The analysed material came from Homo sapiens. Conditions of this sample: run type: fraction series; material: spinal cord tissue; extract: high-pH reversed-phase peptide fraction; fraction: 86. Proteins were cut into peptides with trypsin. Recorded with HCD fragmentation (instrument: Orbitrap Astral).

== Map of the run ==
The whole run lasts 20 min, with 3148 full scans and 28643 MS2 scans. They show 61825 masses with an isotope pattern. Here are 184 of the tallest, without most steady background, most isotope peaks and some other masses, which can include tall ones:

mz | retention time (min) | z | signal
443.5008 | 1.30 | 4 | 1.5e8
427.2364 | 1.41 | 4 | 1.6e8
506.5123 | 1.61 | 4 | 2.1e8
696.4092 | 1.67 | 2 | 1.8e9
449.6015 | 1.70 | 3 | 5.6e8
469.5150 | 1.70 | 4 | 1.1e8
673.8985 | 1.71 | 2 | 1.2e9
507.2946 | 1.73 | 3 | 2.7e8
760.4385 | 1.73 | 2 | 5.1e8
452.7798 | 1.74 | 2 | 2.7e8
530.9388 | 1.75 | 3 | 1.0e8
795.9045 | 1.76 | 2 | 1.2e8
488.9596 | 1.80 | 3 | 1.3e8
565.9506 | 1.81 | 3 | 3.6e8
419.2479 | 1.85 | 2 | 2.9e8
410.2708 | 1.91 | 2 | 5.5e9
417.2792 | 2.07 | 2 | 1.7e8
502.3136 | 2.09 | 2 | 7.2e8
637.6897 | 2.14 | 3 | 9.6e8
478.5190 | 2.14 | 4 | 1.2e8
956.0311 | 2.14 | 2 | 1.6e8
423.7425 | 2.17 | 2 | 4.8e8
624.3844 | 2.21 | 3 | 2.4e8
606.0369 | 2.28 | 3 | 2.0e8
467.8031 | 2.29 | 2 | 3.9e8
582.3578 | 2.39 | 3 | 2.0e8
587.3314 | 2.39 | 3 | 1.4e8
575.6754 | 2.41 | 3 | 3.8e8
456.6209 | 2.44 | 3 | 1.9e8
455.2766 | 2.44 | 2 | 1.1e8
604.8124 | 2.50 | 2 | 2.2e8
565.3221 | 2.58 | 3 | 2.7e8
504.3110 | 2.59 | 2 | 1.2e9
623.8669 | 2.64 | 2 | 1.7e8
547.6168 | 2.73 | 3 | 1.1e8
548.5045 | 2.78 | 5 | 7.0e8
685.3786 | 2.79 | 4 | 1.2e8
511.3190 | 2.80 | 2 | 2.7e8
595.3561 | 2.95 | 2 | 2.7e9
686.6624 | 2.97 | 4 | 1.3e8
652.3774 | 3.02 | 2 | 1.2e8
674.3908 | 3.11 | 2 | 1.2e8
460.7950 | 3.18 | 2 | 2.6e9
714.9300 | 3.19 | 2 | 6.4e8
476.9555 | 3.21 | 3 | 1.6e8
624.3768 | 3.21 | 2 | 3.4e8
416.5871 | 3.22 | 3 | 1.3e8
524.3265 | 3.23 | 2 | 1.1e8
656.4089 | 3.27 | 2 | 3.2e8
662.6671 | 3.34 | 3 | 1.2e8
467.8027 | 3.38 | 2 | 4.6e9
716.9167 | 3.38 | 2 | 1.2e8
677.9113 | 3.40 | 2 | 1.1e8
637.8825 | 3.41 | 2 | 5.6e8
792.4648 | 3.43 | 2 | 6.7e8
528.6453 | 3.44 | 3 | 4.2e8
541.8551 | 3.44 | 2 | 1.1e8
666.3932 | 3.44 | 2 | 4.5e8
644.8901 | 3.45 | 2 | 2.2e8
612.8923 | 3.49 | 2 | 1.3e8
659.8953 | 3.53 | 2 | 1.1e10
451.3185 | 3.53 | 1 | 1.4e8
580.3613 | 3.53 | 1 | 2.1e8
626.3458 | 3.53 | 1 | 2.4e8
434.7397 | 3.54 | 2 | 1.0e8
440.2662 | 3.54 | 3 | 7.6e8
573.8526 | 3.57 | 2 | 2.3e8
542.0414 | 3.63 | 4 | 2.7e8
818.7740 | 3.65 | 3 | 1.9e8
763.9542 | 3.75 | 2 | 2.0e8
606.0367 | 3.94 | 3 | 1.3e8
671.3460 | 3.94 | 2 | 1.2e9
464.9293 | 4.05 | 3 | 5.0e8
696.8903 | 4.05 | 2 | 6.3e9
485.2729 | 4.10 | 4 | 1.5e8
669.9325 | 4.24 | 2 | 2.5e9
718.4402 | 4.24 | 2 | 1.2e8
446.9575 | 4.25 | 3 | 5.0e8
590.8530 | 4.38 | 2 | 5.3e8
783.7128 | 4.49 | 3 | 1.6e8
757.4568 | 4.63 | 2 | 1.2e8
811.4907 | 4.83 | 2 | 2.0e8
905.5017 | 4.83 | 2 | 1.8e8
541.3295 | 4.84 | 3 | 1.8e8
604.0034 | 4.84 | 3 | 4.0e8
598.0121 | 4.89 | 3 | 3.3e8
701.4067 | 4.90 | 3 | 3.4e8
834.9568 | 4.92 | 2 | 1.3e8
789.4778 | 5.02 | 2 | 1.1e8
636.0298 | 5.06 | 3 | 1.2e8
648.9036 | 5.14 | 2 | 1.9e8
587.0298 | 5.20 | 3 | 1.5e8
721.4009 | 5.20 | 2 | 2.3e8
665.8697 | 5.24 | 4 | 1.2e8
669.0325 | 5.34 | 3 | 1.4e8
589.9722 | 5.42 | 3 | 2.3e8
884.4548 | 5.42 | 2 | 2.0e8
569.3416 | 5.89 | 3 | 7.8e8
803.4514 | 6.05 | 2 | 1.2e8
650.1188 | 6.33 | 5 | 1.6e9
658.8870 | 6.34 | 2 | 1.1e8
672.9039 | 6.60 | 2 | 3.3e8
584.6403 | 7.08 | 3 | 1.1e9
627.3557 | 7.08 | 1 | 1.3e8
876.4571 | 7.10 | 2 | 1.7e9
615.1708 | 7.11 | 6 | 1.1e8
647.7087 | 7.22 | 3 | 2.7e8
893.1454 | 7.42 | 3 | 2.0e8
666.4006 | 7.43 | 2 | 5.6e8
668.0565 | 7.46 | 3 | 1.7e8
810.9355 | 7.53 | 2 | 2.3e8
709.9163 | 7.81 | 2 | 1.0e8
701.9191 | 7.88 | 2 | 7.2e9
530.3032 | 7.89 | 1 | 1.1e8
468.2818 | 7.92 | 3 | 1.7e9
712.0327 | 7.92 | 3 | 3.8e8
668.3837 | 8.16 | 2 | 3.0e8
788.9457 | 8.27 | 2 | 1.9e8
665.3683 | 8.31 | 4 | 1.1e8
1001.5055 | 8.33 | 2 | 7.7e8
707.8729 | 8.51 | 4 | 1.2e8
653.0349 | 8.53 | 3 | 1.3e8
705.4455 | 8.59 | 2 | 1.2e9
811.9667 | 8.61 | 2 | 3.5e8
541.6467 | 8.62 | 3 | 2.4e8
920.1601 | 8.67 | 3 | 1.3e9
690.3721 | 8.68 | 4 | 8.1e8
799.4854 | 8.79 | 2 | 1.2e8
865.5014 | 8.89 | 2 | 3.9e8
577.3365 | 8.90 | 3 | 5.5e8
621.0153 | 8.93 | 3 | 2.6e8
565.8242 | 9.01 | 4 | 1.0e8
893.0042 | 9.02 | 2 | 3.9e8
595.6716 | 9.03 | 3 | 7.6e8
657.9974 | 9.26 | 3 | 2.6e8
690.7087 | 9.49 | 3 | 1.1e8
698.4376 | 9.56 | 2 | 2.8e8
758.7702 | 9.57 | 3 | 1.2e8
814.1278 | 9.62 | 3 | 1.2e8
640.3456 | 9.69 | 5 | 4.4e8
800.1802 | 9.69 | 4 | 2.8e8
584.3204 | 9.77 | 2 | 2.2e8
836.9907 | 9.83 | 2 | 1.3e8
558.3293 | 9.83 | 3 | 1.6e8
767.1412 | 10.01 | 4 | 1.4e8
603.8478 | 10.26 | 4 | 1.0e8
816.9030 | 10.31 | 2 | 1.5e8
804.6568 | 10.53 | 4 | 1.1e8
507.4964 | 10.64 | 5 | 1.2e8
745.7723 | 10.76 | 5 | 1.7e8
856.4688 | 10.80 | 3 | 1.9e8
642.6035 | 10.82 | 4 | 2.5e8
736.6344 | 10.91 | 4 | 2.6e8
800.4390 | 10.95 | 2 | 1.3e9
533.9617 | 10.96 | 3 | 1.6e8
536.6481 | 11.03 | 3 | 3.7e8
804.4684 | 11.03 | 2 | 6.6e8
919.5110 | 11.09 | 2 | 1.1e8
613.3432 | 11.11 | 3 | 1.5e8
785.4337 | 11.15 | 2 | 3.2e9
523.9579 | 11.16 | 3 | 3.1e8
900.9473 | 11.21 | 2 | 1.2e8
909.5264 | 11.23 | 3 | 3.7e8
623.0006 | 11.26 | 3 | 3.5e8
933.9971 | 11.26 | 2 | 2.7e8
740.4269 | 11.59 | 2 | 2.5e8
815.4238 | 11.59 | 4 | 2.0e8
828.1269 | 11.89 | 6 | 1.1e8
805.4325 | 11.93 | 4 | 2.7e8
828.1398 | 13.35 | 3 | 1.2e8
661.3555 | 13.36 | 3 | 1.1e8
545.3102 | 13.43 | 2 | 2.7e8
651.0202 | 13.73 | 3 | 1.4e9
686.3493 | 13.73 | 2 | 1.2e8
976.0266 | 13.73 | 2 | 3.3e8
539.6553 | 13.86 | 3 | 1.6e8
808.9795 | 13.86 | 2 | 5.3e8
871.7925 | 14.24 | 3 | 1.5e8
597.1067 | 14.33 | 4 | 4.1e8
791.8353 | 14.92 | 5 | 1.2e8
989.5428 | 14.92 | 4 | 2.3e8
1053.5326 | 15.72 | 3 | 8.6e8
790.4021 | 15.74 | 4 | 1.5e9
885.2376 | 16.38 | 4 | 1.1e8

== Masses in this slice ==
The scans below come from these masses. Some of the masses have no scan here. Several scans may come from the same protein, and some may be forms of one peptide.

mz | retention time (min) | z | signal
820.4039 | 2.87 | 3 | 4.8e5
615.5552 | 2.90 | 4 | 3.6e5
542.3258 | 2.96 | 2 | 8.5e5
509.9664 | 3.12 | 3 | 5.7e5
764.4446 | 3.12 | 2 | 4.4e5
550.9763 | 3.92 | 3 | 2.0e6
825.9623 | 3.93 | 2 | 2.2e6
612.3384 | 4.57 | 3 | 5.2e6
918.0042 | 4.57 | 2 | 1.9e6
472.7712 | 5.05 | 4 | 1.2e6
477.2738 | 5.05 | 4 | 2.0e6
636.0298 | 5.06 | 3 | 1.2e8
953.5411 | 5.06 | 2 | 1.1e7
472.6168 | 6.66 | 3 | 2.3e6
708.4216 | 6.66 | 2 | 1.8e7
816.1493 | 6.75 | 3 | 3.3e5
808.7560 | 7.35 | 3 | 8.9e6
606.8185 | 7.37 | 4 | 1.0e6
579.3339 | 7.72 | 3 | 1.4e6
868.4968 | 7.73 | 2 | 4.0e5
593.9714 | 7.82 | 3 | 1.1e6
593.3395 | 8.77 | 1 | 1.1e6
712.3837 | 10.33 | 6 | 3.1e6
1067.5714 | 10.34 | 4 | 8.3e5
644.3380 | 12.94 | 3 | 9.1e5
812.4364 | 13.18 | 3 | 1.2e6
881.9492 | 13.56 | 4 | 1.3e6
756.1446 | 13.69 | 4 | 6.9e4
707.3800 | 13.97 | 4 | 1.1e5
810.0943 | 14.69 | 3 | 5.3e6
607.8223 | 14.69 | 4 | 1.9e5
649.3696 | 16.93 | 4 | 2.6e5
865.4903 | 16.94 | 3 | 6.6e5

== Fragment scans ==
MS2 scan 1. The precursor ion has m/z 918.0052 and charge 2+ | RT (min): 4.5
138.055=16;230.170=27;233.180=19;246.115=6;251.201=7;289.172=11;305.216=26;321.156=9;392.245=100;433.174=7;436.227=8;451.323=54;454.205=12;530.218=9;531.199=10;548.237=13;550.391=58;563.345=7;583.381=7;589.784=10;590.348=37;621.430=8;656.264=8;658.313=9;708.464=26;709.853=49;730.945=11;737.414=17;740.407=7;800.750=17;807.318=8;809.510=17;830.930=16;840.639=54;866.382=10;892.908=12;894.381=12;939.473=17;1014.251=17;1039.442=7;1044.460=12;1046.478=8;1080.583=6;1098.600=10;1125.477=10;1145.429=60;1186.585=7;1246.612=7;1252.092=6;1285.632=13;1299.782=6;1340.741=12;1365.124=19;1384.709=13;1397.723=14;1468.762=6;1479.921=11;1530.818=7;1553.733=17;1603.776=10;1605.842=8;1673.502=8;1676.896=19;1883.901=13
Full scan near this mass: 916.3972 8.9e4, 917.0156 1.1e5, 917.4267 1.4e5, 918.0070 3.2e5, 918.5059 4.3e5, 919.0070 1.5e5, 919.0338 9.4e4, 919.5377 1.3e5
Peptide call: [+304.2071]-SPTFSDSTSAVK[+304.2071] (prob. 0.99)
Source protein: Microtubule-associated protein 1B (MAP1B, P46821)
What each peak is: [(305.216, "whole tag"), (392.245, "b1"), (451.323, "y1"), (548.237, "internal-PTFSD"), (550.391, "y2"), (590.348, "b3"), (621.430, "y3"), (708.464, "y4"), (737.414, "b4"), (809.510, "y5"), (939.473, "b6"), (1080.583, "y8-H2O"), (1098.600, "y8"), (1285.632, "b10"), (1384.709, "b11")]

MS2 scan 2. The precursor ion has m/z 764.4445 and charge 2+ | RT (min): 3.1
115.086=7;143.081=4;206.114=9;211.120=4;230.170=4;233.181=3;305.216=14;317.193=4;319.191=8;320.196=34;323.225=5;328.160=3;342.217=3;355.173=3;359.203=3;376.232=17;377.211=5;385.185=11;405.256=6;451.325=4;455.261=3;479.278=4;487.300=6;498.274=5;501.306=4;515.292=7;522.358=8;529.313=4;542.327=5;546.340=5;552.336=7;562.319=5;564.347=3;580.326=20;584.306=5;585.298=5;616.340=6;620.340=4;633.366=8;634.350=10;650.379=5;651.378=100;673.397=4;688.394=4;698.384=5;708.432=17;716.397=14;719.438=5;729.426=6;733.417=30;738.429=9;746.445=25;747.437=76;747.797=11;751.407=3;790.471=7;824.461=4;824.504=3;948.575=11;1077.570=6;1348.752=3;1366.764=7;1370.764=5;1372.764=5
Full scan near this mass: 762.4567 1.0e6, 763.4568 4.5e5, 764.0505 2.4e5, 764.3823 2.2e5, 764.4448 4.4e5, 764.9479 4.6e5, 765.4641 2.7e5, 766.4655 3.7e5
Peptide call: [+304.2071]-SSTPLSEAK[+304.2071] (prob. 0.90)
Source protein: Microtubule-associated protein 1B (MAP1B, P46821)
What each peak is: [(305.216, "whole tag"), (451.325, "y1"), (479.278, "b2"), (522.358, "y2"), (552.336, "a3"), (562.319, "b3-H2O"), (580.326, "b3"), (738.429, "y4"), (790.471, "b5"), (948.575, "y6"), (1077.570, "b8")]

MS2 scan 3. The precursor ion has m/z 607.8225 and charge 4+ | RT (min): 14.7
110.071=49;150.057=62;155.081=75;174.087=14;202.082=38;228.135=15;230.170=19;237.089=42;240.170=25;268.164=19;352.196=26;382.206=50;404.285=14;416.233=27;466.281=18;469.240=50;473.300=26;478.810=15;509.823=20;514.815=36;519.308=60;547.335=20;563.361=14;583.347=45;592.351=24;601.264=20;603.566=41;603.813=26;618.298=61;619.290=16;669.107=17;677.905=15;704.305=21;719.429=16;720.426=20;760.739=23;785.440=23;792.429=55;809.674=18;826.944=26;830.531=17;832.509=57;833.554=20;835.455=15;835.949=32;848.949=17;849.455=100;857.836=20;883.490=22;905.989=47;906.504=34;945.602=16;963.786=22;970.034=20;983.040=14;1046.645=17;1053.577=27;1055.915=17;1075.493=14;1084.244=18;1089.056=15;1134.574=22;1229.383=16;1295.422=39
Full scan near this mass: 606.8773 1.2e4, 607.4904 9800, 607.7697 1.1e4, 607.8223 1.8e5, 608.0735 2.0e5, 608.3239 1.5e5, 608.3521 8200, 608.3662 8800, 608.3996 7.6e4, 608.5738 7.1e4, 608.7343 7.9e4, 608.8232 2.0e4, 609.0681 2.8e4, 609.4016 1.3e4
Peptide call: [+304.2071]-VDSILLTHIGDDNLPGINSM (prob. 0.99)
Source protein: Microtubule-associated protein 1B (MAP1B, P46821)
What each peak is: [(110.071, "immonium H"), (150.057, "y1"), (155.081, "internal-PG"), (174.087, "internal-NS-CO"), (202.082, "internal-NS"), (228.135, "internal-NL"), (237.089, "y2"), (268.164, "internal-LPG"), (352.196, "internal-LTH"), (382.206, "internal-NLPG"), (404.285, "b1"), (469.240, "internal-PGINS"), (519.308, "b2"), (583.347, "b8-H2O 2+"), (592.351, "b8 2+"), (601.264, "y6-NH3"), (603.566, "precursor-NH3 4+"), (603.813, "precursor-NH3 4+ iso1"), (618.298, "y6"), (719.429, "b4"), (792.429, "b12 2+"), (832.509, "b5"), (849.455, "b13 2+"), (905.989, "b14 2+"), (945.602, "b6"), (983.040, "b16 2+"), (1046.645, "b7"), (1075.493, "y10")]

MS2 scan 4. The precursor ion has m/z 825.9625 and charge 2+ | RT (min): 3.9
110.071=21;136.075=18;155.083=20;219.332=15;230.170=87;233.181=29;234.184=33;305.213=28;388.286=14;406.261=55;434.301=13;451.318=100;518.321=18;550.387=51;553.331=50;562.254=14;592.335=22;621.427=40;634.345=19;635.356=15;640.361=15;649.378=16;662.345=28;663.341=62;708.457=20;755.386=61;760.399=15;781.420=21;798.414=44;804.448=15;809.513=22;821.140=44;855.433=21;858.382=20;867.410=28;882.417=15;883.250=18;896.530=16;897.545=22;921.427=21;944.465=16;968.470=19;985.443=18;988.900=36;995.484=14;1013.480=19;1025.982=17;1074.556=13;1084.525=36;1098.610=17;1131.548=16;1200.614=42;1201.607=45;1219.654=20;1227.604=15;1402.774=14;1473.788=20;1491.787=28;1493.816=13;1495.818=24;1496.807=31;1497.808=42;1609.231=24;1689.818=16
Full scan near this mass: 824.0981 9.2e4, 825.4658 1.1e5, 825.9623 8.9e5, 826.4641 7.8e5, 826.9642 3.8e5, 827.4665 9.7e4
Compared with scan 1, the neutral mass is about 184.09 Da lighter. Shared peaks include that scan's y1, y2, y3, y4, y5 and y8. Moved by the same mass: that scan's b3 to 406.261 (b1 here), b4 to 553.331 (b2 here), b6 to 755.386 (b4 here), b11 to 1200.614 (b9 here).
Peptide call: [+304.2071]-TFSDSTSAVK[+304.2071] (prob. 0.99)
Source protein: Microtubule-associated protein 1B (MAP1B, P46821)
What each peak is: [(305.213, "whole tag"), (406.261, "b1"), (434.301, "y1-NH3"), (451.318, "y1"), (550.387, "y2"), (553.331, "b2"), (621.427, "y3"), (640.361, "b3"), (708.457, "y4"), (755.386, "b4"), (809.513, "y5"), (896.530, "y6"), (1098.610, "y8"), (1200.614, "b9"), (1201.607, "b9 iso1")]

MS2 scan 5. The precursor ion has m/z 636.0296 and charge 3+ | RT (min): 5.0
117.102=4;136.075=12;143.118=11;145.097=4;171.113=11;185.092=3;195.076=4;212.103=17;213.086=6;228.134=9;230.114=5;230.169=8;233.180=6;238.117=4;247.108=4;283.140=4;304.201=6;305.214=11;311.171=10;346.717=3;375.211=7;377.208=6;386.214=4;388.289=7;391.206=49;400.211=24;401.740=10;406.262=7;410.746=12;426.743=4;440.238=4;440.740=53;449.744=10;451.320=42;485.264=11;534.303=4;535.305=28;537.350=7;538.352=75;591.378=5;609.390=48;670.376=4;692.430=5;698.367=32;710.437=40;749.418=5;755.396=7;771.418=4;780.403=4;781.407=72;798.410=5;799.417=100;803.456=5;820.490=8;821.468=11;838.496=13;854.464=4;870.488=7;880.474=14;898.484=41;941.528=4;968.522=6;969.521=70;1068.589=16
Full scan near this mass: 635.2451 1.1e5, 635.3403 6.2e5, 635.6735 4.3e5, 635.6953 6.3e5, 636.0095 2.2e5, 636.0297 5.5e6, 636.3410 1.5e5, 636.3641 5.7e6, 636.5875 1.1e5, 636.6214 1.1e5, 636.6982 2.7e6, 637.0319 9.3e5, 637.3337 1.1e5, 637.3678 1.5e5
Peptide call: [+304.2071]-TEYTVAVQTASK[+304.2071] (prob. 0.99)
Source protein: Phytanoyl-CoA hydroxylase-interacting protein-like (PHYHIPL, Q96FC7)
What each peak is: [(136.075, "immonium Y"), (143.118, "internal-VA-CO"), (171.113, "internal-VA"), (212.103, "internal-QT-H2O"), (228.134, "internal-VQ"), (230.114, "internal-QT"), (305.214, "whole tag"), (346.717, "y4-H2O 2+"), (406.262, "b1"), (410.746, "y5-H2O 2+"), (451.320, "y1"), (535.305, "b2"), (538.352, "y2"), (591.378, "y3-H2O"), (609.390, "y3"), (670.376, "a3"), (692.430, "y4-H2O"), (698.367, "b3"), (710.437, "y4"), (771.418, "a4"), (781.407, "b4-H2O"), (799.417, "b4"), (820.490, "y5-H2O"), (821.468, "y5-NH3"), (838.496, "y5"), (870.488, "a5"), (880.474, "b5-H2O"), (898.484, "b5"), (941.528, "a6"), (969.521, "b6"), (1068.589, "b7")]

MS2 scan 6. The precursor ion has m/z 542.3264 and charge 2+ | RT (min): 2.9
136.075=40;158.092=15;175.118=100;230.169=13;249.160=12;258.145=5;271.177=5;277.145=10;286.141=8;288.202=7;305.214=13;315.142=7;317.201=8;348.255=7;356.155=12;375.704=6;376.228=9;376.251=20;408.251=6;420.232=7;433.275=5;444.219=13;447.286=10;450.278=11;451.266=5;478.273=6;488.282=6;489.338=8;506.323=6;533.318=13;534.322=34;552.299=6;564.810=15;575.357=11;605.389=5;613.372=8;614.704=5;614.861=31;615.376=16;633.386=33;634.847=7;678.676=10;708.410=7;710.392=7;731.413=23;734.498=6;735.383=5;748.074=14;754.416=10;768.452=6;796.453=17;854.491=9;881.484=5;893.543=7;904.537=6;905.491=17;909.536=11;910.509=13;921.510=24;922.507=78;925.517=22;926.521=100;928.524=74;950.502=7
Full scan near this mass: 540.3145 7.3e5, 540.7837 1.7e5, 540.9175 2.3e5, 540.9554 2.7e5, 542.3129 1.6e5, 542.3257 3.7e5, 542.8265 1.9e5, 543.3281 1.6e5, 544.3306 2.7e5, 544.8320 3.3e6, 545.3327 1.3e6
Peptide call: [+304.2071]-AASVYIR (prob. 0.98)
Source protein: WD repeat-containing protein 19 (WDR19, Q8NEZ3)
What each peak is: [(136.075, "immonium Y"), (158.092, "y1-NH3"), (175.118, "y1"), (258.145, "internal-ASV"), (271.177, "y2-NH3"), (288.202, "y2"), (305.214, "whole tag"), (348.255, "a1"), (376.251, "b1"), (447.286, "b2"), (451.266, "y3"), (506.323, "a3"), (533.318, "precursor-H2O 2+"), (534.322, "b3"), (615.376, "b4-H2O"), (633.386, "b4"), (708.410, "y6"), (768.452, "a5"), (796.453, "b5"), (909.536, "b6")]

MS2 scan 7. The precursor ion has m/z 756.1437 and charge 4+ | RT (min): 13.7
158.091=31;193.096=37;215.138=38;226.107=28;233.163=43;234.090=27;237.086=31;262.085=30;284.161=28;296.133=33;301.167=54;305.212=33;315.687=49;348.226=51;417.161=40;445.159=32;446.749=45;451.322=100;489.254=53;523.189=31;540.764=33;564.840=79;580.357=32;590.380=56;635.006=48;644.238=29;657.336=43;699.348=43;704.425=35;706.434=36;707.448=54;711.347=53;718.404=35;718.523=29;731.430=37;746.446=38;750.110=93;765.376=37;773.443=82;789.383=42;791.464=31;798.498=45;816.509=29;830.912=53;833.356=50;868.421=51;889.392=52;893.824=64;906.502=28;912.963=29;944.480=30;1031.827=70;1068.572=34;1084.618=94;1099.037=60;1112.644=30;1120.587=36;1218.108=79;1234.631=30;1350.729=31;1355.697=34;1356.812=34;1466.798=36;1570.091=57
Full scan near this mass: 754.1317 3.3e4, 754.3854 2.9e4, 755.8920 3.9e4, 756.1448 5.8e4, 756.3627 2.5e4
Peptide call: [+304.2071]-VSVLC[+57.0215]QENYLIQEGEEITC[+57.0215]K[+304.2071] via the M+1 peak (prob. 0.50)
Source protein: Complement factor H (CFH, P08603), if the peptide is right
What each peak is: [(305.212, "whole tag"), (451.322, "y1"), (590.380, "b3"), (699.348, "y9 2+"), (1120.587, "b7"), (1234.631, "b8")]

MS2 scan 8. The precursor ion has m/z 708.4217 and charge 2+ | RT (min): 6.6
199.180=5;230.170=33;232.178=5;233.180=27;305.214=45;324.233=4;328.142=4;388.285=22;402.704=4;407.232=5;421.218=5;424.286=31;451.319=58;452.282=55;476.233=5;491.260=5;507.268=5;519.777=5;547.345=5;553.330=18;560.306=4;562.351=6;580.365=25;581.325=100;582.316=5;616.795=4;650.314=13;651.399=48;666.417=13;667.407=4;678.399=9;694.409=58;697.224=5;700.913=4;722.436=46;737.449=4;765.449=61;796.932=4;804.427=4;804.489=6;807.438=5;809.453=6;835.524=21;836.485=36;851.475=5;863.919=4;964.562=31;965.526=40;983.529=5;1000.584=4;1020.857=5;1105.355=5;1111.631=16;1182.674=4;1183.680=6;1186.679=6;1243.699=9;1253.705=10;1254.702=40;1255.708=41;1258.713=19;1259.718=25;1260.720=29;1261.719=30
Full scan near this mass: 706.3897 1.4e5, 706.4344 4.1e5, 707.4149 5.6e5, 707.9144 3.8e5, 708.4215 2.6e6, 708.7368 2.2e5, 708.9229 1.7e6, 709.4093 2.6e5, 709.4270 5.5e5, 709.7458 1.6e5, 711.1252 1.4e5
Peptide call: [+304.2071]-FEIAAEK[+304.2071] (prob. 0.99)
Source protein: Phytanoyl-CoA hydroxylase-interacting protein-like (PHYHIPL, Q96FC7)
What each peak is: [(305.214, "whole tag"), (424.286, "a1"), (451.319, "y1"), (452.282, "b1"), (553.330, "a2"), (562.351, "y2-H2O"), (580.365, "y2"), (581.325, "b2"), (651.399, "y3"), (666.417, "a3"), (694.409, "b3"), (722.436, "y4"), (737.449, "a4"), (765.449, "b4"), (835.524, "y5"), (836.485, "b5"), (964.562, "y6"), (965.526, "b6")]

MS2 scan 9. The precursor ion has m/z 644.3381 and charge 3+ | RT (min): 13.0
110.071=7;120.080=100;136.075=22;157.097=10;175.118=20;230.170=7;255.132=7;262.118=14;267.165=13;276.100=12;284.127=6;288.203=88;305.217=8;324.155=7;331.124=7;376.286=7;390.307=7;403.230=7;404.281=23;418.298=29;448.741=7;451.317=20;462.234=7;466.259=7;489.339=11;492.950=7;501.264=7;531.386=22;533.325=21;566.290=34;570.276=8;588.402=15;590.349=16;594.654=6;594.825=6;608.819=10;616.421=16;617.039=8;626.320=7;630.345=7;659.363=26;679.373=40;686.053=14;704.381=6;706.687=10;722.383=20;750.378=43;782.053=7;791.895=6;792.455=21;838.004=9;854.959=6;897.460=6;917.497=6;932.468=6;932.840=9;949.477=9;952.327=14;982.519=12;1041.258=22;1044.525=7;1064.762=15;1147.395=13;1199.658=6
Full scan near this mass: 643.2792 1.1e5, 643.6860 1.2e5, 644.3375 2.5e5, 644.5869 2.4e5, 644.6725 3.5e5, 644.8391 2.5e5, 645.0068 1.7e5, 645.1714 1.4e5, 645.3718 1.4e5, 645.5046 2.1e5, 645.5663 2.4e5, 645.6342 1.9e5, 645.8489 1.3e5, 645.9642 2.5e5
Peptide call: [+304.2071]-VEGC[+57.0215]FNQLLYDIR (prob. 0.99)
Source protein: Tetraspanin-1 (TSPAN1, O60635)
What each peak is: [(120.080, "immonium F"), (136.075, "immonium Y"), (175.118, "y1"), (262.118, "internal-FN"), (288.203, "y2"), (305.217, "whole tag"), (376.286, "a1"), (403.230, "y3"), (404.281, "b1"), (533.325, "b2"), (566.290, "y4"), (590.349, "b3"), (679.373, "y5"), (722.383, "a4"), (750.378, "b4"), (792.455, "y6"), (897.460, "b5")]

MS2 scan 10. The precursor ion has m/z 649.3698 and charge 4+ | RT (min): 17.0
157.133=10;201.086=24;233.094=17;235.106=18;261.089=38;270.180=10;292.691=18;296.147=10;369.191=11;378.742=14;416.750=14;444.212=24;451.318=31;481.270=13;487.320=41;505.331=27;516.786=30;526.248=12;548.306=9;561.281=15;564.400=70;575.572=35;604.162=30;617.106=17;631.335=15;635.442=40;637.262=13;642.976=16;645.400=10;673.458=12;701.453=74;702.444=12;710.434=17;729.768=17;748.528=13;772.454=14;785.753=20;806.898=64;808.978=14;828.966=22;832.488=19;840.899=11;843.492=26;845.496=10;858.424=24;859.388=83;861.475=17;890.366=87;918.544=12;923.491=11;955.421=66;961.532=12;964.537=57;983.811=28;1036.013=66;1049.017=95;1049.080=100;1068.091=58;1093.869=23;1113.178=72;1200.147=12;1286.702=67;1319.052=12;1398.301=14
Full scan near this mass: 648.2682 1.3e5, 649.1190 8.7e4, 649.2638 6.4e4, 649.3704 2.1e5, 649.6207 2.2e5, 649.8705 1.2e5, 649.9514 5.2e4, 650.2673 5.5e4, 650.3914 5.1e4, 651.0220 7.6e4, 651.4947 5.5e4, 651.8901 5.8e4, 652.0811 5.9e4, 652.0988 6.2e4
Peptide call: [+304.2071]-ISPVMEAEELTNDILAIK[+304.2071] (prob. 0.90)
Source protein: Arf-GAP with Rho-GAP domain, ANK repeat and PH domain-containing protein 2 (ARAP2, Q8WZ64)
What each peak is: [(451.318, "y1"), (487.320, "b2-H2O"), (505.331, "b2"), (564.400, "y2"), (635.442, "y3"), (673.458, "a4"), (701.453, "b4"), (748.528, "y4"), (832.488, "b5"), (961.532, "b6")]

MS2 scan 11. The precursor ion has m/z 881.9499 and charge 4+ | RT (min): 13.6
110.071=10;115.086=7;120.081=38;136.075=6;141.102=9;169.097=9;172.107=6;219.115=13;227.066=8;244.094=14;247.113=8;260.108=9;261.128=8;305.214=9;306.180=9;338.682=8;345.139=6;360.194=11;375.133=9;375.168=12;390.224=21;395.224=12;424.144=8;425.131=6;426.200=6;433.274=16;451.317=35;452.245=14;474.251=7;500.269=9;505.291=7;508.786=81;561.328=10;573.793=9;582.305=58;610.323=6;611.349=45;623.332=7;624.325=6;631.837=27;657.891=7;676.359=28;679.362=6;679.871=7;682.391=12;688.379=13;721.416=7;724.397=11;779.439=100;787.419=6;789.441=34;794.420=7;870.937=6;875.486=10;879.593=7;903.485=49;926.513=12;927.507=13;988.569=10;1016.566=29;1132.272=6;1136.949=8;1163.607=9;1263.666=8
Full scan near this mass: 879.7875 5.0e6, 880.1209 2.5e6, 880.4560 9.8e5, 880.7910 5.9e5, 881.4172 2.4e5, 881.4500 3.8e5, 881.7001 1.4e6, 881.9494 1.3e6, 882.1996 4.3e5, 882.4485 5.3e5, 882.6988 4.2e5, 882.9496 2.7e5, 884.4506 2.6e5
Peptide call: [+304.2071]-QQDLNIM[+15.9949]VLASSSTVVMQDESFPAC[+57.0215]K[+304.2071] via the M+2 peak (prob. 0.90)
Source protein: Microtubule-associated protein 1B (MAP1B, P46821)
What each peak is: [(120.081, "immonium F"), (141.102, "internal-PA-CO"), (169.097, "internal-PA"), (219.115, "internal-M[+15.9949]V-CO"), (244.094, "internal-QD"), (247.113, "internal-M[+15.9949]V"), (260.108, "internal-MQ"), (261.128, "internal-IM[+15.9949]"), (305.214, "whole tag"), (306.180, "y2 2+"), (360.194, "internal-IM[+15.9949]V"), (375.133, "internal-MQD"), (375.168, "internal-NIM[+15.9949]"), (390.224, "y4 2+"), (433.274, "b1"), (451.317, "y1"), (561.328, "b2"), (611.349, "y2"), (676.359, "b3"), (682.391, "y3"), (779.439, "y4"), (789.441, "b4"), (875.486, "a5"), (903.485, "b5"), (926.513, "y5"), (988.569, "a6"), (1016.566, "b6"), (1163.607, "b7")]

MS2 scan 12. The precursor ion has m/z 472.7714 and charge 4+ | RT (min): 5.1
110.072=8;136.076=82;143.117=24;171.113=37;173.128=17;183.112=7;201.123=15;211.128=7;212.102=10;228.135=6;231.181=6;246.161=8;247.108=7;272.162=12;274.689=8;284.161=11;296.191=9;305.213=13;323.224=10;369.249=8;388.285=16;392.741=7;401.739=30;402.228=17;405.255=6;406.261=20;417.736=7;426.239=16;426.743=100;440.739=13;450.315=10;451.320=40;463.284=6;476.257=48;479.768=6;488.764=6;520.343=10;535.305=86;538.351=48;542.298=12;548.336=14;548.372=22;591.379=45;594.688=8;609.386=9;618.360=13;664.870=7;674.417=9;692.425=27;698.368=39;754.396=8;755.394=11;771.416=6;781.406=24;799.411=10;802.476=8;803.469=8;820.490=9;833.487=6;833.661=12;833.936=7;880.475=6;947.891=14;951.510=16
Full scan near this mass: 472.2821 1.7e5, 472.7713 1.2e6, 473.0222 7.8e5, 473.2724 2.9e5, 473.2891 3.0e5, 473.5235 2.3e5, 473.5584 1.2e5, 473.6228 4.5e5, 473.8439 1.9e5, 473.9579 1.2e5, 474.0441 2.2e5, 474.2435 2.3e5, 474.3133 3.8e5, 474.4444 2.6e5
Relative to scan 5, the neutral mass is about 18.01 Da lighter. The peaks in common include scan 5's b1, b2, b3, b4, y1, y2 and y3. Moved by the same mass: scan 5's y4 to 692.425, y5 to 820.490.
Peptide call: [+304.2071]-TEYTVAVQT[-18.0106]ASK[+304.2071] (prob. 0.60); [+304.2071]-TEYT[-18.0106]VAVQTASK[+304.2071] (prob. 0.10)
Source protein: Phytanoyl-CoA hydroxylase-interacting protein-like (PHYHIPL, Q96FC7), if the peptide is right
What each peak is, taking the likeliest candidate: [(136.076, "immonium Y"), (143.117, "internal-VA-CO"), (171.113, "internal-VA"), (173.128, "internal-TV-CO"), (183.112, "internal-TV-H2O"), (201.123, "internal-TV"), (212.102, "internal-QT[-18.0106]"), (228.135, "internal-VQ"), (272.162, "internal-TVA"), (296.191, "y3-H2O 2+"), (305.213, "whole tag"), (401.739, "y5-H2O 2+"), (402.228, "y5-NH3 2+"), (406.261, "b1"), (451.320, "y1"), (520.343, "y2-H2O"), (535.305, "b2"), (538.351, "y2"), (591.379, "y3-H2O"), (609.386, "y3"), (674.417, "y4-H2O"), (692.425, "y4"), (698.368, "b3"), (771.416, "a4"), (781.406, "b4-H2O"), (799.411, "b4"), (802.476, "y5-H2O"), (820.490, "y5"), (880.475, "b5-H2O"), (951.510, "b6-H2O")]

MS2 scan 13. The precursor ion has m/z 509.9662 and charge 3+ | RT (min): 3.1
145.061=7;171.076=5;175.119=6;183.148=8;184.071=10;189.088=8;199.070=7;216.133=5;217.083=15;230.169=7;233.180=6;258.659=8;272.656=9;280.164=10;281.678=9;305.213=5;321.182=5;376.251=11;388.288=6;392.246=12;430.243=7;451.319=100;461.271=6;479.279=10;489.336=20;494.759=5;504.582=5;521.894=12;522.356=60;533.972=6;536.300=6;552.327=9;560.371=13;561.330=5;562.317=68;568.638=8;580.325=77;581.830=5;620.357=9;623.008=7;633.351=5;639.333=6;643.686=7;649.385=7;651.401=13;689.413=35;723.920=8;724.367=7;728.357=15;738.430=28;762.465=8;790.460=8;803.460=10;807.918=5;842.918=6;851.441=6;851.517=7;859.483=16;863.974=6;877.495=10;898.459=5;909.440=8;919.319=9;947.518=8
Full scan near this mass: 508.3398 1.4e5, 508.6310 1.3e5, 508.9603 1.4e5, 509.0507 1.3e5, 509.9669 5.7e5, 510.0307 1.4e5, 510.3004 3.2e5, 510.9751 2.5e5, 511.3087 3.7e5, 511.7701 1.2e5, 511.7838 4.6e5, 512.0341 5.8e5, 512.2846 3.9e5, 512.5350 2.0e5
Same neutral mass as scan 2, at another charge and at about the same time. Shared peaks include scan 2's b2, b3, b5, y1, y2 and y4.
Peptide call: [+304.2071]-SSTPLSEAK[+304.2071] (prob. 0.99)
Source protein: Microtubule-associated protein 1B (MAP1B, P46821)
What each peak is: [(171.076, "internal-ST-H2O"), (189.088, "internal-ST"), (199.070, "internal-SE-H2O"), (217.083, "internal-SE"), (305.213, "whole tag"), (392.246, "b1"), (451.319, "y1"), (461.271, "b2-H2O"), (479.279, "b2"), (522.356, "y2"), (552.327, "a3"), (562.317, "b3-H2O"), (580.325, "b3"), (651.401, "y3"), (738.430, "y4"), (762.465, "a5"), (790.460, "b5"), (851.517, "y5"), (859.483, "b6-H2O"), (877.495, "b6")]

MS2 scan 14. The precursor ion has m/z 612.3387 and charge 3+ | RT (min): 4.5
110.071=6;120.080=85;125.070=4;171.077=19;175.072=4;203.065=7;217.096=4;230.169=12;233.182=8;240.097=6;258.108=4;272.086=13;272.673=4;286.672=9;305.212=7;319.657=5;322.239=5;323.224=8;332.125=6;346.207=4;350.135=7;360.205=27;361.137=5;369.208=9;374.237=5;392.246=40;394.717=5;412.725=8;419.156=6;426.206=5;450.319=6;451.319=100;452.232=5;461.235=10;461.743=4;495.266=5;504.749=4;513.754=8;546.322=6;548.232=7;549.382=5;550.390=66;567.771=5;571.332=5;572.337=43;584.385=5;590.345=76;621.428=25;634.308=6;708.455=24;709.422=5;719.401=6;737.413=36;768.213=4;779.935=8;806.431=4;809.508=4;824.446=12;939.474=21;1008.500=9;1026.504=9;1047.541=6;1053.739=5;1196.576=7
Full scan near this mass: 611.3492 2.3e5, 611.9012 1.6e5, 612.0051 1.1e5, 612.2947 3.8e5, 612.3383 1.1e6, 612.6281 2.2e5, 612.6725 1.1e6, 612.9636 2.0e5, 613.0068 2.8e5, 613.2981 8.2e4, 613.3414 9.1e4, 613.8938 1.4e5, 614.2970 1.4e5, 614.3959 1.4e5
Same neutral mass as scan 1, at another charge and at about the same time. Recurring here: that scan's b3, b4, b6, y1, y2, y3, y4 and y5.
Peptide call: [+304.2071]-SPTFSDSTSAVK[+304.2071] (prob. 0.99)
Source protein: Microtubule-associated protein 1B (MAP1B, P46821)
What each peak is: [(120.080, "immonium F"), (175.072, "internal-SD-CO"), (203.065, "internal-SD"), (305.212, "whole tag"), (332.125, "internal-FSD-H2O"), (350.135, "internal-FSD"), (392.246, "b1"), (451.319, "y1"), (548.232, "internal-PTFSD"), (550.390, "y2"), (572.337, "b3-H2O"), (590.345, "b3"), (621.428, "y3"), (708.455, "y4"), (709.422, "a4"), (719.401, "b4-H2O"), (737.413, "b4"), (806.431, "b5-H2O"), (809.508, "y5"), (824.446, "b5"), (939.474, "b6"), (1008.500, "b7-H2O"), (1026.504, "b7"), (1196.576, "b9-H2O")]

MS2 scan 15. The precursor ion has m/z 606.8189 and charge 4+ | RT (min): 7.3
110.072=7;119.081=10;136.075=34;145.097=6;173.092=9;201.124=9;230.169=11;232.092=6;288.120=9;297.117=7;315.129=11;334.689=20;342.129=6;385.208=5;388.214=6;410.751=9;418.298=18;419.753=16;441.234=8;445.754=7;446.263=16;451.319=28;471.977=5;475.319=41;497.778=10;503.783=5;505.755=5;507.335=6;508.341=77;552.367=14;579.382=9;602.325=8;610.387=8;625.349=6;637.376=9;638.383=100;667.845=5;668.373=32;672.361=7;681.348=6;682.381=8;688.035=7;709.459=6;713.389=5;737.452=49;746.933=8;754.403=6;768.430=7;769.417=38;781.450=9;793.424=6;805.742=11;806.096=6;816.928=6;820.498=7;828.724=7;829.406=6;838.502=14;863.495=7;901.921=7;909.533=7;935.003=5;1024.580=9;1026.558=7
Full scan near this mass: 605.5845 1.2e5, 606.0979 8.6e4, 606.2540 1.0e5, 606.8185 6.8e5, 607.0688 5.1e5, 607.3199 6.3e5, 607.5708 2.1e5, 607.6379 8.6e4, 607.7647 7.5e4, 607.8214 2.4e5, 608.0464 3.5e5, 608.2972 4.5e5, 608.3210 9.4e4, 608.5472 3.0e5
Peptide call: [+304.2071]-LGYVTADGETSGSITC[+57.0215]GK[+304.2071] (prob. 0.99)
Source protein: Complement factor H (CFH, P08603)
What each peak is: [(136.075, "immonium Y"), (145.097, "internal-TA-CO"), (173.092, "internal-TA"), (201.124, "internal-VT"), (232.092, "internal-SGS"), (288.120, "internal-TAD"), (334.689, "y3 2+"), (385.208, "y4 2+"), (418.298, "b1"), (451.319, "y1"), (475.319, "b2"), (508.341, "y2"), (610.387, "a3"), (638.383, "b3"), (668.373, "y3"), (709.459, "a4"), (737.452, "b4"), (769.417, "y4"), (820.498, "b5-H2O"), (838.502, "b5"), (909.533, "b6"), (1026.558, "y7")]

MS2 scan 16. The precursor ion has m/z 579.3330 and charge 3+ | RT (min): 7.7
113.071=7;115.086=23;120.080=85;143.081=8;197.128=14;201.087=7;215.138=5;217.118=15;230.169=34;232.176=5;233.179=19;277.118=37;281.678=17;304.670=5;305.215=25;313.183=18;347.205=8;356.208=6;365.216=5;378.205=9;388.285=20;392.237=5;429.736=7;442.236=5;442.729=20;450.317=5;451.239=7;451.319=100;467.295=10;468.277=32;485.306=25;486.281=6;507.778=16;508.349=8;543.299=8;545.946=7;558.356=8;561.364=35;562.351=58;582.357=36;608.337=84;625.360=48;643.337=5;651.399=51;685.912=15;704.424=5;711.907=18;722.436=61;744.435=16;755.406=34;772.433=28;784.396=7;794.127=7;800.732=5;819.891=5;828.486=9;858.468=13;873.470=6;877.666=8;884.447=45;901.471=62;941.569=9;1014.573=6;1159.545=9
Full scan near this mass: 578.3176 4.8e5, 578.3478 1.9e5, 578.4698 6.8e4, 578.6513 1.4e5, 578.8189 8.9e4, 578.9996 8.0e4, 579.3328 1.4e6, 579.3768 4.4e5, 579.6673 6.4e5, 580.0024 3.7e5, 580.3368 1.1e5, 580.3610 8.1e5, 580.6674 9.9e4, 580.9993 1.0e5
Against scan 8, this peptide measures about 320.15 Da heavier. The peaks in common include scan 8's y1, y3 and y4. Moved by the same mass: scan 8's b1 to 772.433 (b3 here), b2 to 901.471 (b4 here).
Peptide call: [+304.2071]-YR[+0.9840]FEIAAEK[+304.2071] (prob. 0.90)
Source protein: Phytanoyl-CoA hydroxylase-interacting protein-like (PHYHIPL, Q96FC7)
What each peak is: [(115.086, "internal-AA-CO"), (120.080, "immonium F"), (143.081, "internal-AA"), (201.087, "internal-AE"), (277.118, "internal-FE"), (281.678, "y2-H2O 2+"), (304.670, "b2-NH3 2+"), (305.215, "whole tag"), (313.183, "b2 2+"), (378.205, "b3-NH3 2+"), (442.236, "b4-H2O 2+"), (442.729, "b4-NH3 2+"), (451.239, "b4 2+"), (451.319, "y1"), (468.277, "b1"), (507.778, "b5 2+"), (543.299, "b6 2+"), (562.351, "y2-H2O"), (608.337, "b2-NH3"), (625.360, "b2"), (643.337, "b8 2+"), (651.399, "y3"), (704.424, "y4-H2O"), (722.436, "y4"), (744.435, "a3"), (755.406, "b3-NH3"), (772.433, "b3"), (873.470, "a4"), (884.447, "b4-NH3"), (901.471, "b4")]

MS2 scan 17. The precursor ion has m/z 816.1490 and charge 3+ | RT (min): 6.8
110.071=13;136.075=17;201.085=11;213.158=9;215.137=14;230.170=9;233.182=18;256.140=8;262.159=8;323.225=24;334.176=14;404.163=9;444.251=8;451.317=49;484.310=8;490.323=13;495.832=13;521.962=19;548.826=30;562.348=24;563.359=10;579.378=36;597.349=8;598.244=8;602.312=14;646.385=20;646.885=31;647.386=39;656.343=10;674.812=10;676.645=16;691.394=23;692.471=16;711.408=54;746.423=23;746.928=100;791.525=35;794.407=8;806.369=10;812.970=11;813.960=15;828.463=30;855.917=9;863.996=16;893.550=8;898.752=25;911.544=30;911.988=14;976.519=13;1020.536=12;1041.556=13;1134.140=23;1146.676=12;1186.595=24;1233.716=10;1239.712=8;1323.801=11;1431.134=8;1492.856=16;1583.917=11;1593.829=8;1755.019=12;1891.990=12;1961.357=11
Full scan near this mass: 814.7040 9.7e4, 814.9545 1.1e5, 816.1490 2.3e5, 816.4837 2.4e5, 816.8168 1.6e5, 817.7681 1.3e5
Peptide call: [+304.2071]-K[+304.2071]ETEPVEAYVIQK[+304.2071] (prob. 0.99)
Source protein: Microtubule-associated protein 1B (MAP1B, P46821)
What each peak is: [(136.075, "immonium Y"), (334.176, "internal-AYV"), (451.317, "y1"), (484.310, "b3 2+"), (548.826, "b4 2+"), (562.348, "y2-NH3"), (579.378, "y2"), (597.349, "b5 2+"), (646.885, "b6 2+"), (647.386, "b6 2+ iso1"), (692.471, "y3"), (711.408, "b7 2+"), (746.928, "b8 2+"), (791.525, "y4"), (828.463, "b9 2+"), (1492.856, "b8")]

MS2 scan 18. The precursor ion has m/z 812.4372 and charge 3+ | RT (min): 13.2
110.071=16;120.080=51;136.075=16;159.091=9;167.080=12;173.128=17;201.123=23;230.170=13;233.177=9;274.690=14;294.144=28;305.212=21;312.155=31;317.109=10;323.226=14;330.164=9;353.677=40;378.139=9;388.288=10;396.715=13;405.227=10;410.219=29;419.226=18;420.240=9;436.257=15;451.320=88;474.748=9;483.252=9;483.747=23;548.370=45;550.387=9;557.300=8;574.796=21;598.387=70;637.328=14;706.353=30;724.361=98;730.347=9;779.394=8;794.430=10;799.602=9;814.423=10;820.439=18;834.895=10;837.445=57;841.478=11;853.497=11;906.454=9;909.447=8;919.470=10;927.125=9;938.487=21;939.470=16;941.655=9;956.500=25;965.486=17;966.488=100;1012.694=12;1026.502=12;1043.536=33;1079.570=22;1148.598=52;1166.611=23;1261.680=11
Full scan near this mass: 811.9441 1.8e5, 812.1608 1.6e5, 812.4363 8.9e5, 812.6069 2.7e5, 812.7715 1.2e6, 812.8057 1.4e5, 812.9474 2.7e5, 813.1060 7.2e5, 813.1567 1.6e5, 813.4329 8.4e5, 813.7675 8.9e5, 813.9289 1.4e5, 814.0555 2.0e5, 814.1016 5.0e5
Peptide call: [+304.2071]-MSNSLEISLISDNEFK[+304.2071] (prob. 0.99)
Source protein: Glycerophosphocholine phosphodiesterase GPCPD1 (GPCPD1, Q9NPB8)
What each peak is: [(120.080, "immonium F"), (173.128, "internal-SL-CO"), (201.123, "internal-SL"), (305.212, "whole tag"), (312.155, "internal-SLE-H2O"), (317.109, "internal-SDN"), (330.164, "internal-SLE"), (436.257, "b1"), (451.320, "y1"), (598.387, "y2"), (637.328, "b3"), (706.353, "b4-H2O"), (724.361, "b4"), (837.445, "b5"), (841.478, "y4"), (938.487, "y5-H2O"), (939.470, "y5-NH3"), (956.500, "y5"), (966.488, "b6"), (1026.502, "y6-NH3"), (1043.536, "y6"), (1079.570, "b7"), (1148.598, "b8-H2O"), (1166.611, "b8"), (1261.680, "b9-H2O")]

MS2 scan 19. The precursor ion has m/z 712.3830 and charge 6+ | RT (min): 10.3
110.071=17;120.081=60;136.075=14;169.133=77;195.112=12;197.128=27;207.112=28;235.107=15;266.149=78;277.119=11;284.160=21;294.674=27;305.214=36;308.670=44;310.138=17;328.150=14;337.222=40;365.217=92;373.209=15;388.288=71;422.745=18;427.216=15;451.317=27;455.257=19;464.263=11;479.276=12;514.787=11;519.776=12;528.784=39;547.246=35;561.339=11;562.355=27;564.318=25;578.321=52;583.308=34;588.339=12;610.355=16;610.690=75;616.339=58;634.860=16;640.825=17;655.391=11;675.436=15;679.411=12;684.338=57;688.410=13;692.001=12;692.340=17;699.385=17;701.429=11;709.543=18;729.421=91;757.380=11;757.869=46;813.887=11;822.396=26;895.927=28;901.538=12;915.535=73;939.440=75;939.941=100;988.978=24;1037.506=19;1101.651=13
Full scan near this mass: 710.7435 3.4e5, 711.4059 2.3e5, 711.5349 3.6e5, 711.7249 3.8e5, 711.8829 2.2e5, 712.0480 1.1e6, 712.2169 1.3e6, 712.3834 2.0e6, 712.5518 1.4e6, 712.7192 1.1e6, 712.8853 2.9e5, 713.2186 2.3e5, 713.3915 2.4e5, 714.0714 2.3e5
Peptide call: [+304.2071]-SSHLPTEVIEK[+304.2071]PPAVPVSFEFSDAK[+304.2071]DENER via the M+2 peak (prob. 0.99)
Source protein: Microtubule-associated protein 1B (MAP1B, P46821)
What each peak is: [(110.071, "immonium H"), (120.081, "immonium F"), (169.133, "internal-VP-CO"), (195.112, "internal-PP"), (197.128, "internal-VP"), (207.112, "internal-SF-CO"), (235.107, "internal-SF"), (266.149, "internal-PPA"), (277.119, "internal-FE"), (284.160, "internal-PVS"), (305.214, "whole tag"), (308.670, "b3 2+"), (310.138, "internal-PTE-H2O"), (328.150, "internal-PTE"), (365.217, "b4 2+"), (427.216, "internal-PTEV"), (455.257, "b6-H2O 2+"), (464.263, "b6 2+"), (479.276, "b2"), (519.776, "b7-H2O 2+"), (528.784, "b7 2+"), (547.246, "y4"), (561.339, "internal-PPAVPV"), (578.321, "b8 2+"), (583.308, "y7 2+"), (588.339, "a3"), (610.690, "b11 3+"), (616.339, "b3"), (634.860, "b9 2+"), (640.825, "y8 2+"), (675.436, "internal-IEK[+304.2071]"), (684.338, "y9 2+"), (692.001, "y15 3+"), (692.340, "y15 3+ iso1"), (699.385, "b10 2+"), (701.429, "a4"), (729.421, "b4"), (757.869, "y10 2+"), (813.887, "y11-NH3 2+"), (822.396, "y11 2+"), (895.927, "y12 2+"), (915.535, "b11 2+"), (939.440, "y13 2+"), (939.941, "y13 2+ iso1"), (988.978, "y14 2+"), (1037.506, "y15 2+")]

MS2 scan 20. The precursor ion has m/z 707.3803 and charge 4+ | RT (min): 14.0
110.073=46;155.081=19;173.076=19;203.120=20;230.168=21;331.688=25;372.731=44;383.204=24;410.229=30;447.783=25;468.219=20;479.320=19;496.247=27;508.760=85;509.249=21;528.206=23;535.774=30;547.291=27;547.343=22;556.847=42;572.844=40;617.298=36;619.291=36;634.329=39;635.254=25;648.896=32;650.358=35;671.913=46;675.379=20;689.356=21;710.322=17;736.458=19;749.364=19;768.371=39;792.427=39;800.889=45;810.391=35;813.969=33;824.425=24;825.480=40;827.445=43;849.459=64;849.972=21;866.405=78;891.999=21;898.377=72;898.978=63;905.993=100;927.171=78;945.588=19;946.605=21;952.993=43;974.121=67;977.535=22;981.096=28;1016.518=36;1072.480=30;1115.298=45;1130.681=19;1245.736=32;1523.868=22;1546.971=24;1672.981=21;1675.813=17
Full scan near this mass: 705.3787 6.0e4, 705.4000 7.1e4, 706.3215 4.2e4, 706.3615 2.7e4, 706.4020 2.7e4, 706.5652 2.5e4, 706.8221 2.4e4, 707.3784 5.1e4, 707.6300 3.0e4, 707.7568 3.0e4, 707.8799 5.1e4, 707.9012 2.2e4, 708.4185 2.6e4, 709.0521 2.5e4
Relative to scan 3, the neutral mass is about 398.23 Da heavier. The peaks in common include scan 3's b6, b12 2+, b13 2+ and b14 2+. Shifted by that mass: scan 3's y6 to 1016.518 (y9 here).
Peptide call: [+304.2071]-VDSILLTHIGDDNLPGIN[+0.9840]SMLQR (prob. 0.75)
Source protein: Microtubule-associated protein 1B (MAP1B, P46821), if the peptide is right
What each peak is: [(110.073, "immonium H"), (508.760, "y9 2+"), (547.291, "y4"), (617.298, "y5-NH3"), (634.329, "y5"), (648.896, "b9 2+"), (749.364, "y6"), (792.427, "b12 2+"), (849.459, "b13 2+"), (905.993, "b14 2+"), (945.588, "b6"), (1016.518, "y9")]

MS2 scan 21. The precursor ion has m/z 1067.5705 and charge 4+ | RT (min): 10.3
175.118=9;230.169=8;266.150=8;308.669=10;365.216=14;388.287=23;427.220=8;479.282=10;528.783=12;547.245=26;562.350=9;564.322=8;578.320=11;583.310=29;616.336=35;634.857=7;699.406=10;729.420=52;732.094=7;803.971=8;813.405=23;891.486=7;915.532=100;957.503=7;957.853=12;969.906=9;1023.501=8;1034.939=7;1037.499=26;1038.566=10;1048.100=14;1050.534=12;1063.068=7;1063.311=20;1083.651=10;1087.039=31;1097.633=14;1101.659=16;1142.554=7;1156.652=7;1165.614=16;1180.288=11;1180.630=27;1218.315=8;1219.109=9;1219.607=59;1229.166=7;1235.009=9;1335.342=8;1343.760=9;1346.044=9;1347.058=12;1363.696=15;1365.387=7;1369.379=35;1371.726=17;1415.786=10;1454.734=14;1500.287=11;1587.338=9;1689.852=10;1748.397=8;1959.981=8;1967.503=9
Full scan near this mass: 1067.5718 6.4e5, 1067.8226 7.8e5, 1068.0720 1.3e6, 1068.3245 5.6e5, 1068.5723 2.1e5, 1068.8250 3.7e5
Peptide call: [+304.2071]-SSHLPTEVIEK[+304.2071]PPAVPVSFEFSDAK[+304.2071]DENER (prob. 0.90)
Source protein: Microtubule-associated protein 1B (MAP1B, P46821)
What each peak is: [(175.118, "y1"), (266.150, "internal-PPA"), (308.669, "b3 2+"), (365.216, "b4 2+"), (427.220, "internal-PTEV"), (479.282, "b2"), (528.783, "b7 2+"), (547.245, "y4"), (562.350, "internal-EK[+304.2071]"), (578.320, "b8 2+"), (583.310, "y7 2+"), (616.336, "b3"), (634.857, "b9 2+"), (729.420, "b4"), (732.094, "b15 3+"), (813.405, "y19 3+"), (915.532, "b11 2+"), (957.503, "y20 3+"), (1037.499, "y15 2+"), (1038.566, "b7-H2O"), (1048.100, "b14 2+"), (1063.068, "precursor-H2O 4+"), (1063.311, "precursor-NH3 4+"), (1087.039, "y16 2+"), (1097.633, "b15 2+"), (1165.614, "y7"), (1180.288, "y26 3+"), (1180.630, "y26 3+ iso1"), (1219.607, "y19 2+"), (1500.287, "y21 2+"), (1587.338, "b24 2+")]

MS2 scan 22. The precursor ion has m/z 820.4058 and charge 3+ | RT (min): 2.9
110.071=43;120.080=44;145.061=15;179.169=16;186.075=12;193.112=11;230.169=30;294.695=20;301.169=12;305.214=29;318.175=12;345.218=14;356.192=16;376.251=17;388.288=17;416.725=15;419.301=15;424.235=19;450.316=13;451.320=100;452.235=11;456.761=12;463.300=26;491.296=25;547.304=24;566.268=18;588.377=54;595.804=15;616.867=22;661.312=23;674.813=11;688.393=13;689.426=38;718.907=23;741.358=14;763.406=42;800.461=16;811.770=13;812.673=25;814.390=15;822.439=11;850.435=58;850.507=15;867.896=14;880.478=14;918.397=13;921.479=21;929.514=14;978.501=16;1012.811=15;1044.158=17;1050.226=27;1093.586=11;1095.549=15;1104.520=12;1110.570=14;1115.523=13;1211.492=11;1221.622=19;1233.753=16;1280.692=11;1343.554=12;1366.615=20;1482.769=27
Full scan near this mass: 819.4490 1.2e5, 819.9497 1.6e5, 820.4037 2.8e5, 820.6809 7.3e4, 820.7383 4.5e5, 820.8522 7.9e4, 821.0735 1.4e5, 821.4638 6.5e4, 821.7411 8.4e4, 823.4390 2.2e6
Peptide call: [+304.2071]-WSGQSAGGC[+57.0215]GNFQETHK[+304.2071] (prob. 0.99)
Source protein: Calpain-7 (CAPN7, Q9Y6W3)
What each peak is: [(110.071, "immonium H"), (120.080, "immonium F"), (145.061, "internal-SG"), (294.695, "y2 2+"), (305.214, "whole tag"), (345.218, "y3 2+"), (451.320, "y1"), (463.300, "a1"), (491.296, "b1"), (547.304, "y6 2+"), (588.377, "y2"), (595.804, "y7-NH3 2+"), (689.426, "y3"), (741.358, "y10 2+"), (763.406, "b4"), (800.461, "y4-H2O"), (814.390, "precursor-H2O 3+"), (822.439, "a5"), (850.435, "b5"), (921.479, "b6"), (929.514, "y5-NH3"), (978.501, "b7"), (1093.586, "y6"), (1366.615, "b11")]

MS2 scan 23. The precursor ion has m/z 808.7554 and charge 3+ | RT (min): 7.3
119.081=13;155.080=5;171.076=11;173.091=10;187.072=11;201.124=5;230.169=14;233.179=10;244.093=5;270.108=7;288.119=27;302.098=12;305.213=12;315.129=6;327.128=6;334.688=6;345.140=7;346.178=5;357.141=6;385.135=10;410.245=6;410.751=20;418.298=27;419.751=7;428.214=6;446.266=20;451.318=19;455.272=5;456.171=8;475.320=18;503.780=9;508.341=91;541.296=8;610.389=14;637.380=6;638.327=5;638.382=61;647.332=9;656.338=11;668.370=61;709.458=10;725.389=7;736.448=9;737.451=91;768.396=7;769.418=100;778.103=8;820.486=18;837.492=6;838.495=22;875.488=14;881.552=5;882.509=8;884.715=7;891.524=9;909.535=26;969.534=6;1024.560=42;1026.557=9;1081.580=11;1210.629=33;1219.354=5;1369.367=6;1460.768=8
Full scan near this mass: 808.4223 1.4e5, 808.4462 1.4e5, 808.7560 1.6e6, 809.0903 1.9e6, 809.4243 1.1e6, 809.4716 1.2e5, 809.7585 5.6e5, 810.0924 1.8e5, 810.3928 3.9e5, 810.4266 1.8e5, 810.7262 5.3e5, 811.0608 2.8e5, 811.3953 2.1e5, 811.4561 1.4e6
The same neutral mass as scan 15, in a different charge state and at about the same time. Shared peaks include that scan's b5, b6, y1, y2, y3, y3 2+, y4 and y7.
Peptide call: [+304.2071]-LGYVTADGETSGSITC[+57.0215]GK[+304.2071] (prob. 0.99)
Source protein: Complement factor H (CFH, P08603)
What each peak is: [(155.080, "internal-TA-H2O"), (173.091, "internal-TA"), (187.072, "internal-AD"), (201.124, "internal-VT"), (244.093, "internal-ADG"), (270.108, "internal-TAD-H2O"), (288.119, "internal-TAD"), (302.098, "internal-DGE"), (305.213, "whole tag"), (334.688, "y3 2+"), (345.140, "internal-TADG"), (418.298, "b1"), (451.318, "y1"), (475.320, "b2"), (508.341, "y2"), (610.389, "a3"), (638.382, "b3"), (668.370, "y3"), (709.458, "a4"), (737.451, "b4"), (769.418, "y4"), (820.486, "b5-H2O"), (838.495, "b5"), (882.509, "y5"), (891.524, "b6-H2O"), (909.535, "b6"), (969.534, "y6"), (1024.560, "b7"), (1026.557, "y7"), (1081.580, "b8"), (1210.629, "b9")]

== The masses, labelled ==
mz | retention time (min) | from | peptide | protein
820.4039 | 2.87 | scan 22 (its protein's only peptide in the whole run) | [+304.2071]-WSGQSAGGC[+57.0215]GNFQETHK[+304.2071] | CAPN7 (rests on one peptide)
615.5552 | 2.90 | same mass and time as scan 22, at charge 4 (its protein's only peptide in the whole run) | [+304.2071]-WSGQSAGGC[+57.0215]GNFQETHK[+304.2071] | CAPN7 (rests on one peptide)
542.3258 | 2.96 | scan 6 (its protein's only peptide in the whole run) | [+304.2071]-AASVYIR | WDR19 (rests on one peptide)
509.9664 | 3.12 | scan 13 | [+304.2071]-SSTPLSEAK[+304.2071] | MAP1B
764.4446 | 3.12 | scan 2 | [+304.2071]-SSTPLSEAK[+304.2071] | MAP1B
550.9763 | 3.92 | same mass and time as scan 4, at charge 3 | [+304.2071]-TFSDSTSAVK[+304.2071] | MAP1B
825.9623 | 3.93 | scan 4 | [+304.2071]-TFSDSTSAVK[+304.2071] | MAP1B
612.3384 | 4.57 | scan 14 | [+304.2071]-SPTFSDSTSAVK[+304.2071] | MAP1B
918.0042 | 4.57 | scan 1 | [+304.2071]-SPTFSDSTSAVK[+304.2071] | MAP1B
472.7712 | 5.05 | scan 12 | [+304.2071]-TEYTVAVQT[-18.0106]ASK[+304.2071] (uncertain) | PHYHIPL, if the peptide is right
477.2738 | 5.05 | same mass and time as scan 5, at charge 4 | [+304.2071]-TEYTVAVQTASK[+304.2071] | PHYHIPL
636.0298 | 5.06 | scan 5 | [+304.2071]-TEYTVAVQTASK[+304.2071] | PHYHIPL
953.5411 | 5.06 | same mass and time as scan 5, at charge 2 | [+304.2071]-TEYTVAVQTASK[+304.2071] | PHYHIPL
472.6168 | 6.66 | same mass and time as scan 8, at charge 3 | [+304.2071]-FEIAAEK[+304.2071] | PHYHIPL
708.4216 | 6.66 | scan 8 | [+304.2071]-FEIAAEK[+304.2071] | PHYHIPL
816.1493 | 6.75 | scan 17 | [+304.2071]-K[+304.2071]ETEPVEAYVIQK[+304.2071] | MAP1B
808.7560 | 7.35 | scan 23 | [+304.2071]-LGYVTADGETSGSITC[+57.0215]GK[+304.2071] | CFH
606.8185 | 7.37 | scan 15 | [+304.2071]-LGYVTADGETSGSITC[+57.0215]GK[+304.2071] | CFH
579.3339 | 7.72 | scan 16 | [+304.2071]-YR[+0.9840]FEIAAEK[+304.2071] | PHYHIPL
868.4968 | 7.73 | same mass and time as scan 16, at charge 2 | [+304.2071]-YR[+0.9840]FEIAAEK[+304.2071] | PHYHIPL
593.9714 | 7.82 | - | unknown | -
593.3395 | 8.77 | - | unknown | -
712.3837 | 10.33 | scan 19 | [+304.2071]-SSHLPTEVIEK[+304.2071]PPAVPVSFEFSDAK[+304.2071]DENER via the M+2 peak | MAP1B
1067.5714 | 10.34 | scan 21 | [+304.2071]-SSHLPTEVIEK[+304.2071]PPAVPVSFEFSDAK[+304.2071]DENER | MAP1B
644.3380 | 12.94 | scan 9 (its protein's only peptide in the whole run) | [+304.2071]-VEGC[+57.0215]FNQLLYDIR | TSPAN1 (rests on one peptide)
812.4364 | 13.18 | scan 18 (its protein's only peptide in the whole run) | [+304.2071]-MSNSLEISLISDNEFK[+304.2071] | GPCPD1 (rests on one peptide)
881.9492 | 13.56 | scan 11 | [+304.2071]-QQDLNIM[+15.9949]VLASSSTVVMQDESFPAC[+57.0215]K[+304.2071] via the M+2 peak | MAP1B
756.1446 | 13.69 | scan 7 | [+304.2071]-VSVLC[+57.0215]QENYLIQEGEEITC[+57.0215]K[+304.2071] via the M+1 peak (only a guess) | CFH, if the peptide is right
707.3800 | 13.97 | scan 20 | [+304.2071]-VDSILLTHIGDDNLPGIN[+0.9840]SMLQR (uncertain) | MAP1B, if the peptide is right
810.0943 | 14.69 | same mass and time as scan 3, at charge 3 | [+304.2071]-VDSILLTHIGDDNLPGINSM | MAP1B
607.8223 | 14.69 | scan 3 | [+304.2071]-VDSILLTHIGDDNLPGINSM | MAP1B
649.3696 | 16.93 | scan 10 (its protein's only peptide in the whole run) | [+304.2071]-ISPVMEAEELTNDILAIK[+304.2071] | ARAP2 (rests on one peptide)
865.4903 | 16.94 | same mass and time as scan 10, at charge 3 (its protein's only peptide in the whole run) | [+304.2071]-ISPVMEAEELTNDILAIK[+304.2071] | ARAP2 (rests on one peptide)

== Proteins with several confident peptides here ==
- Scans 1, 2, 3, 4, 11, 13, 14, 17, 19 and 21: 7 peptides of Microtubule-associated protein 1B (MAP1B, P46821). These scans cover residues 304-323, 742-750, 868-880, 1345-1374, 1797-1808 and 2440-2465 of its 2468 residues. Scan 20 may belong here too.
- Scans 5, 8 and 16: 3 peptides of Phytanoyl-CoA hydroxylase-interacting protein-like (PHYHIPL, Q96FC7). These scans cover residues 128-139 and 250-258 of its 376 residues. Scan 12 may belong here too.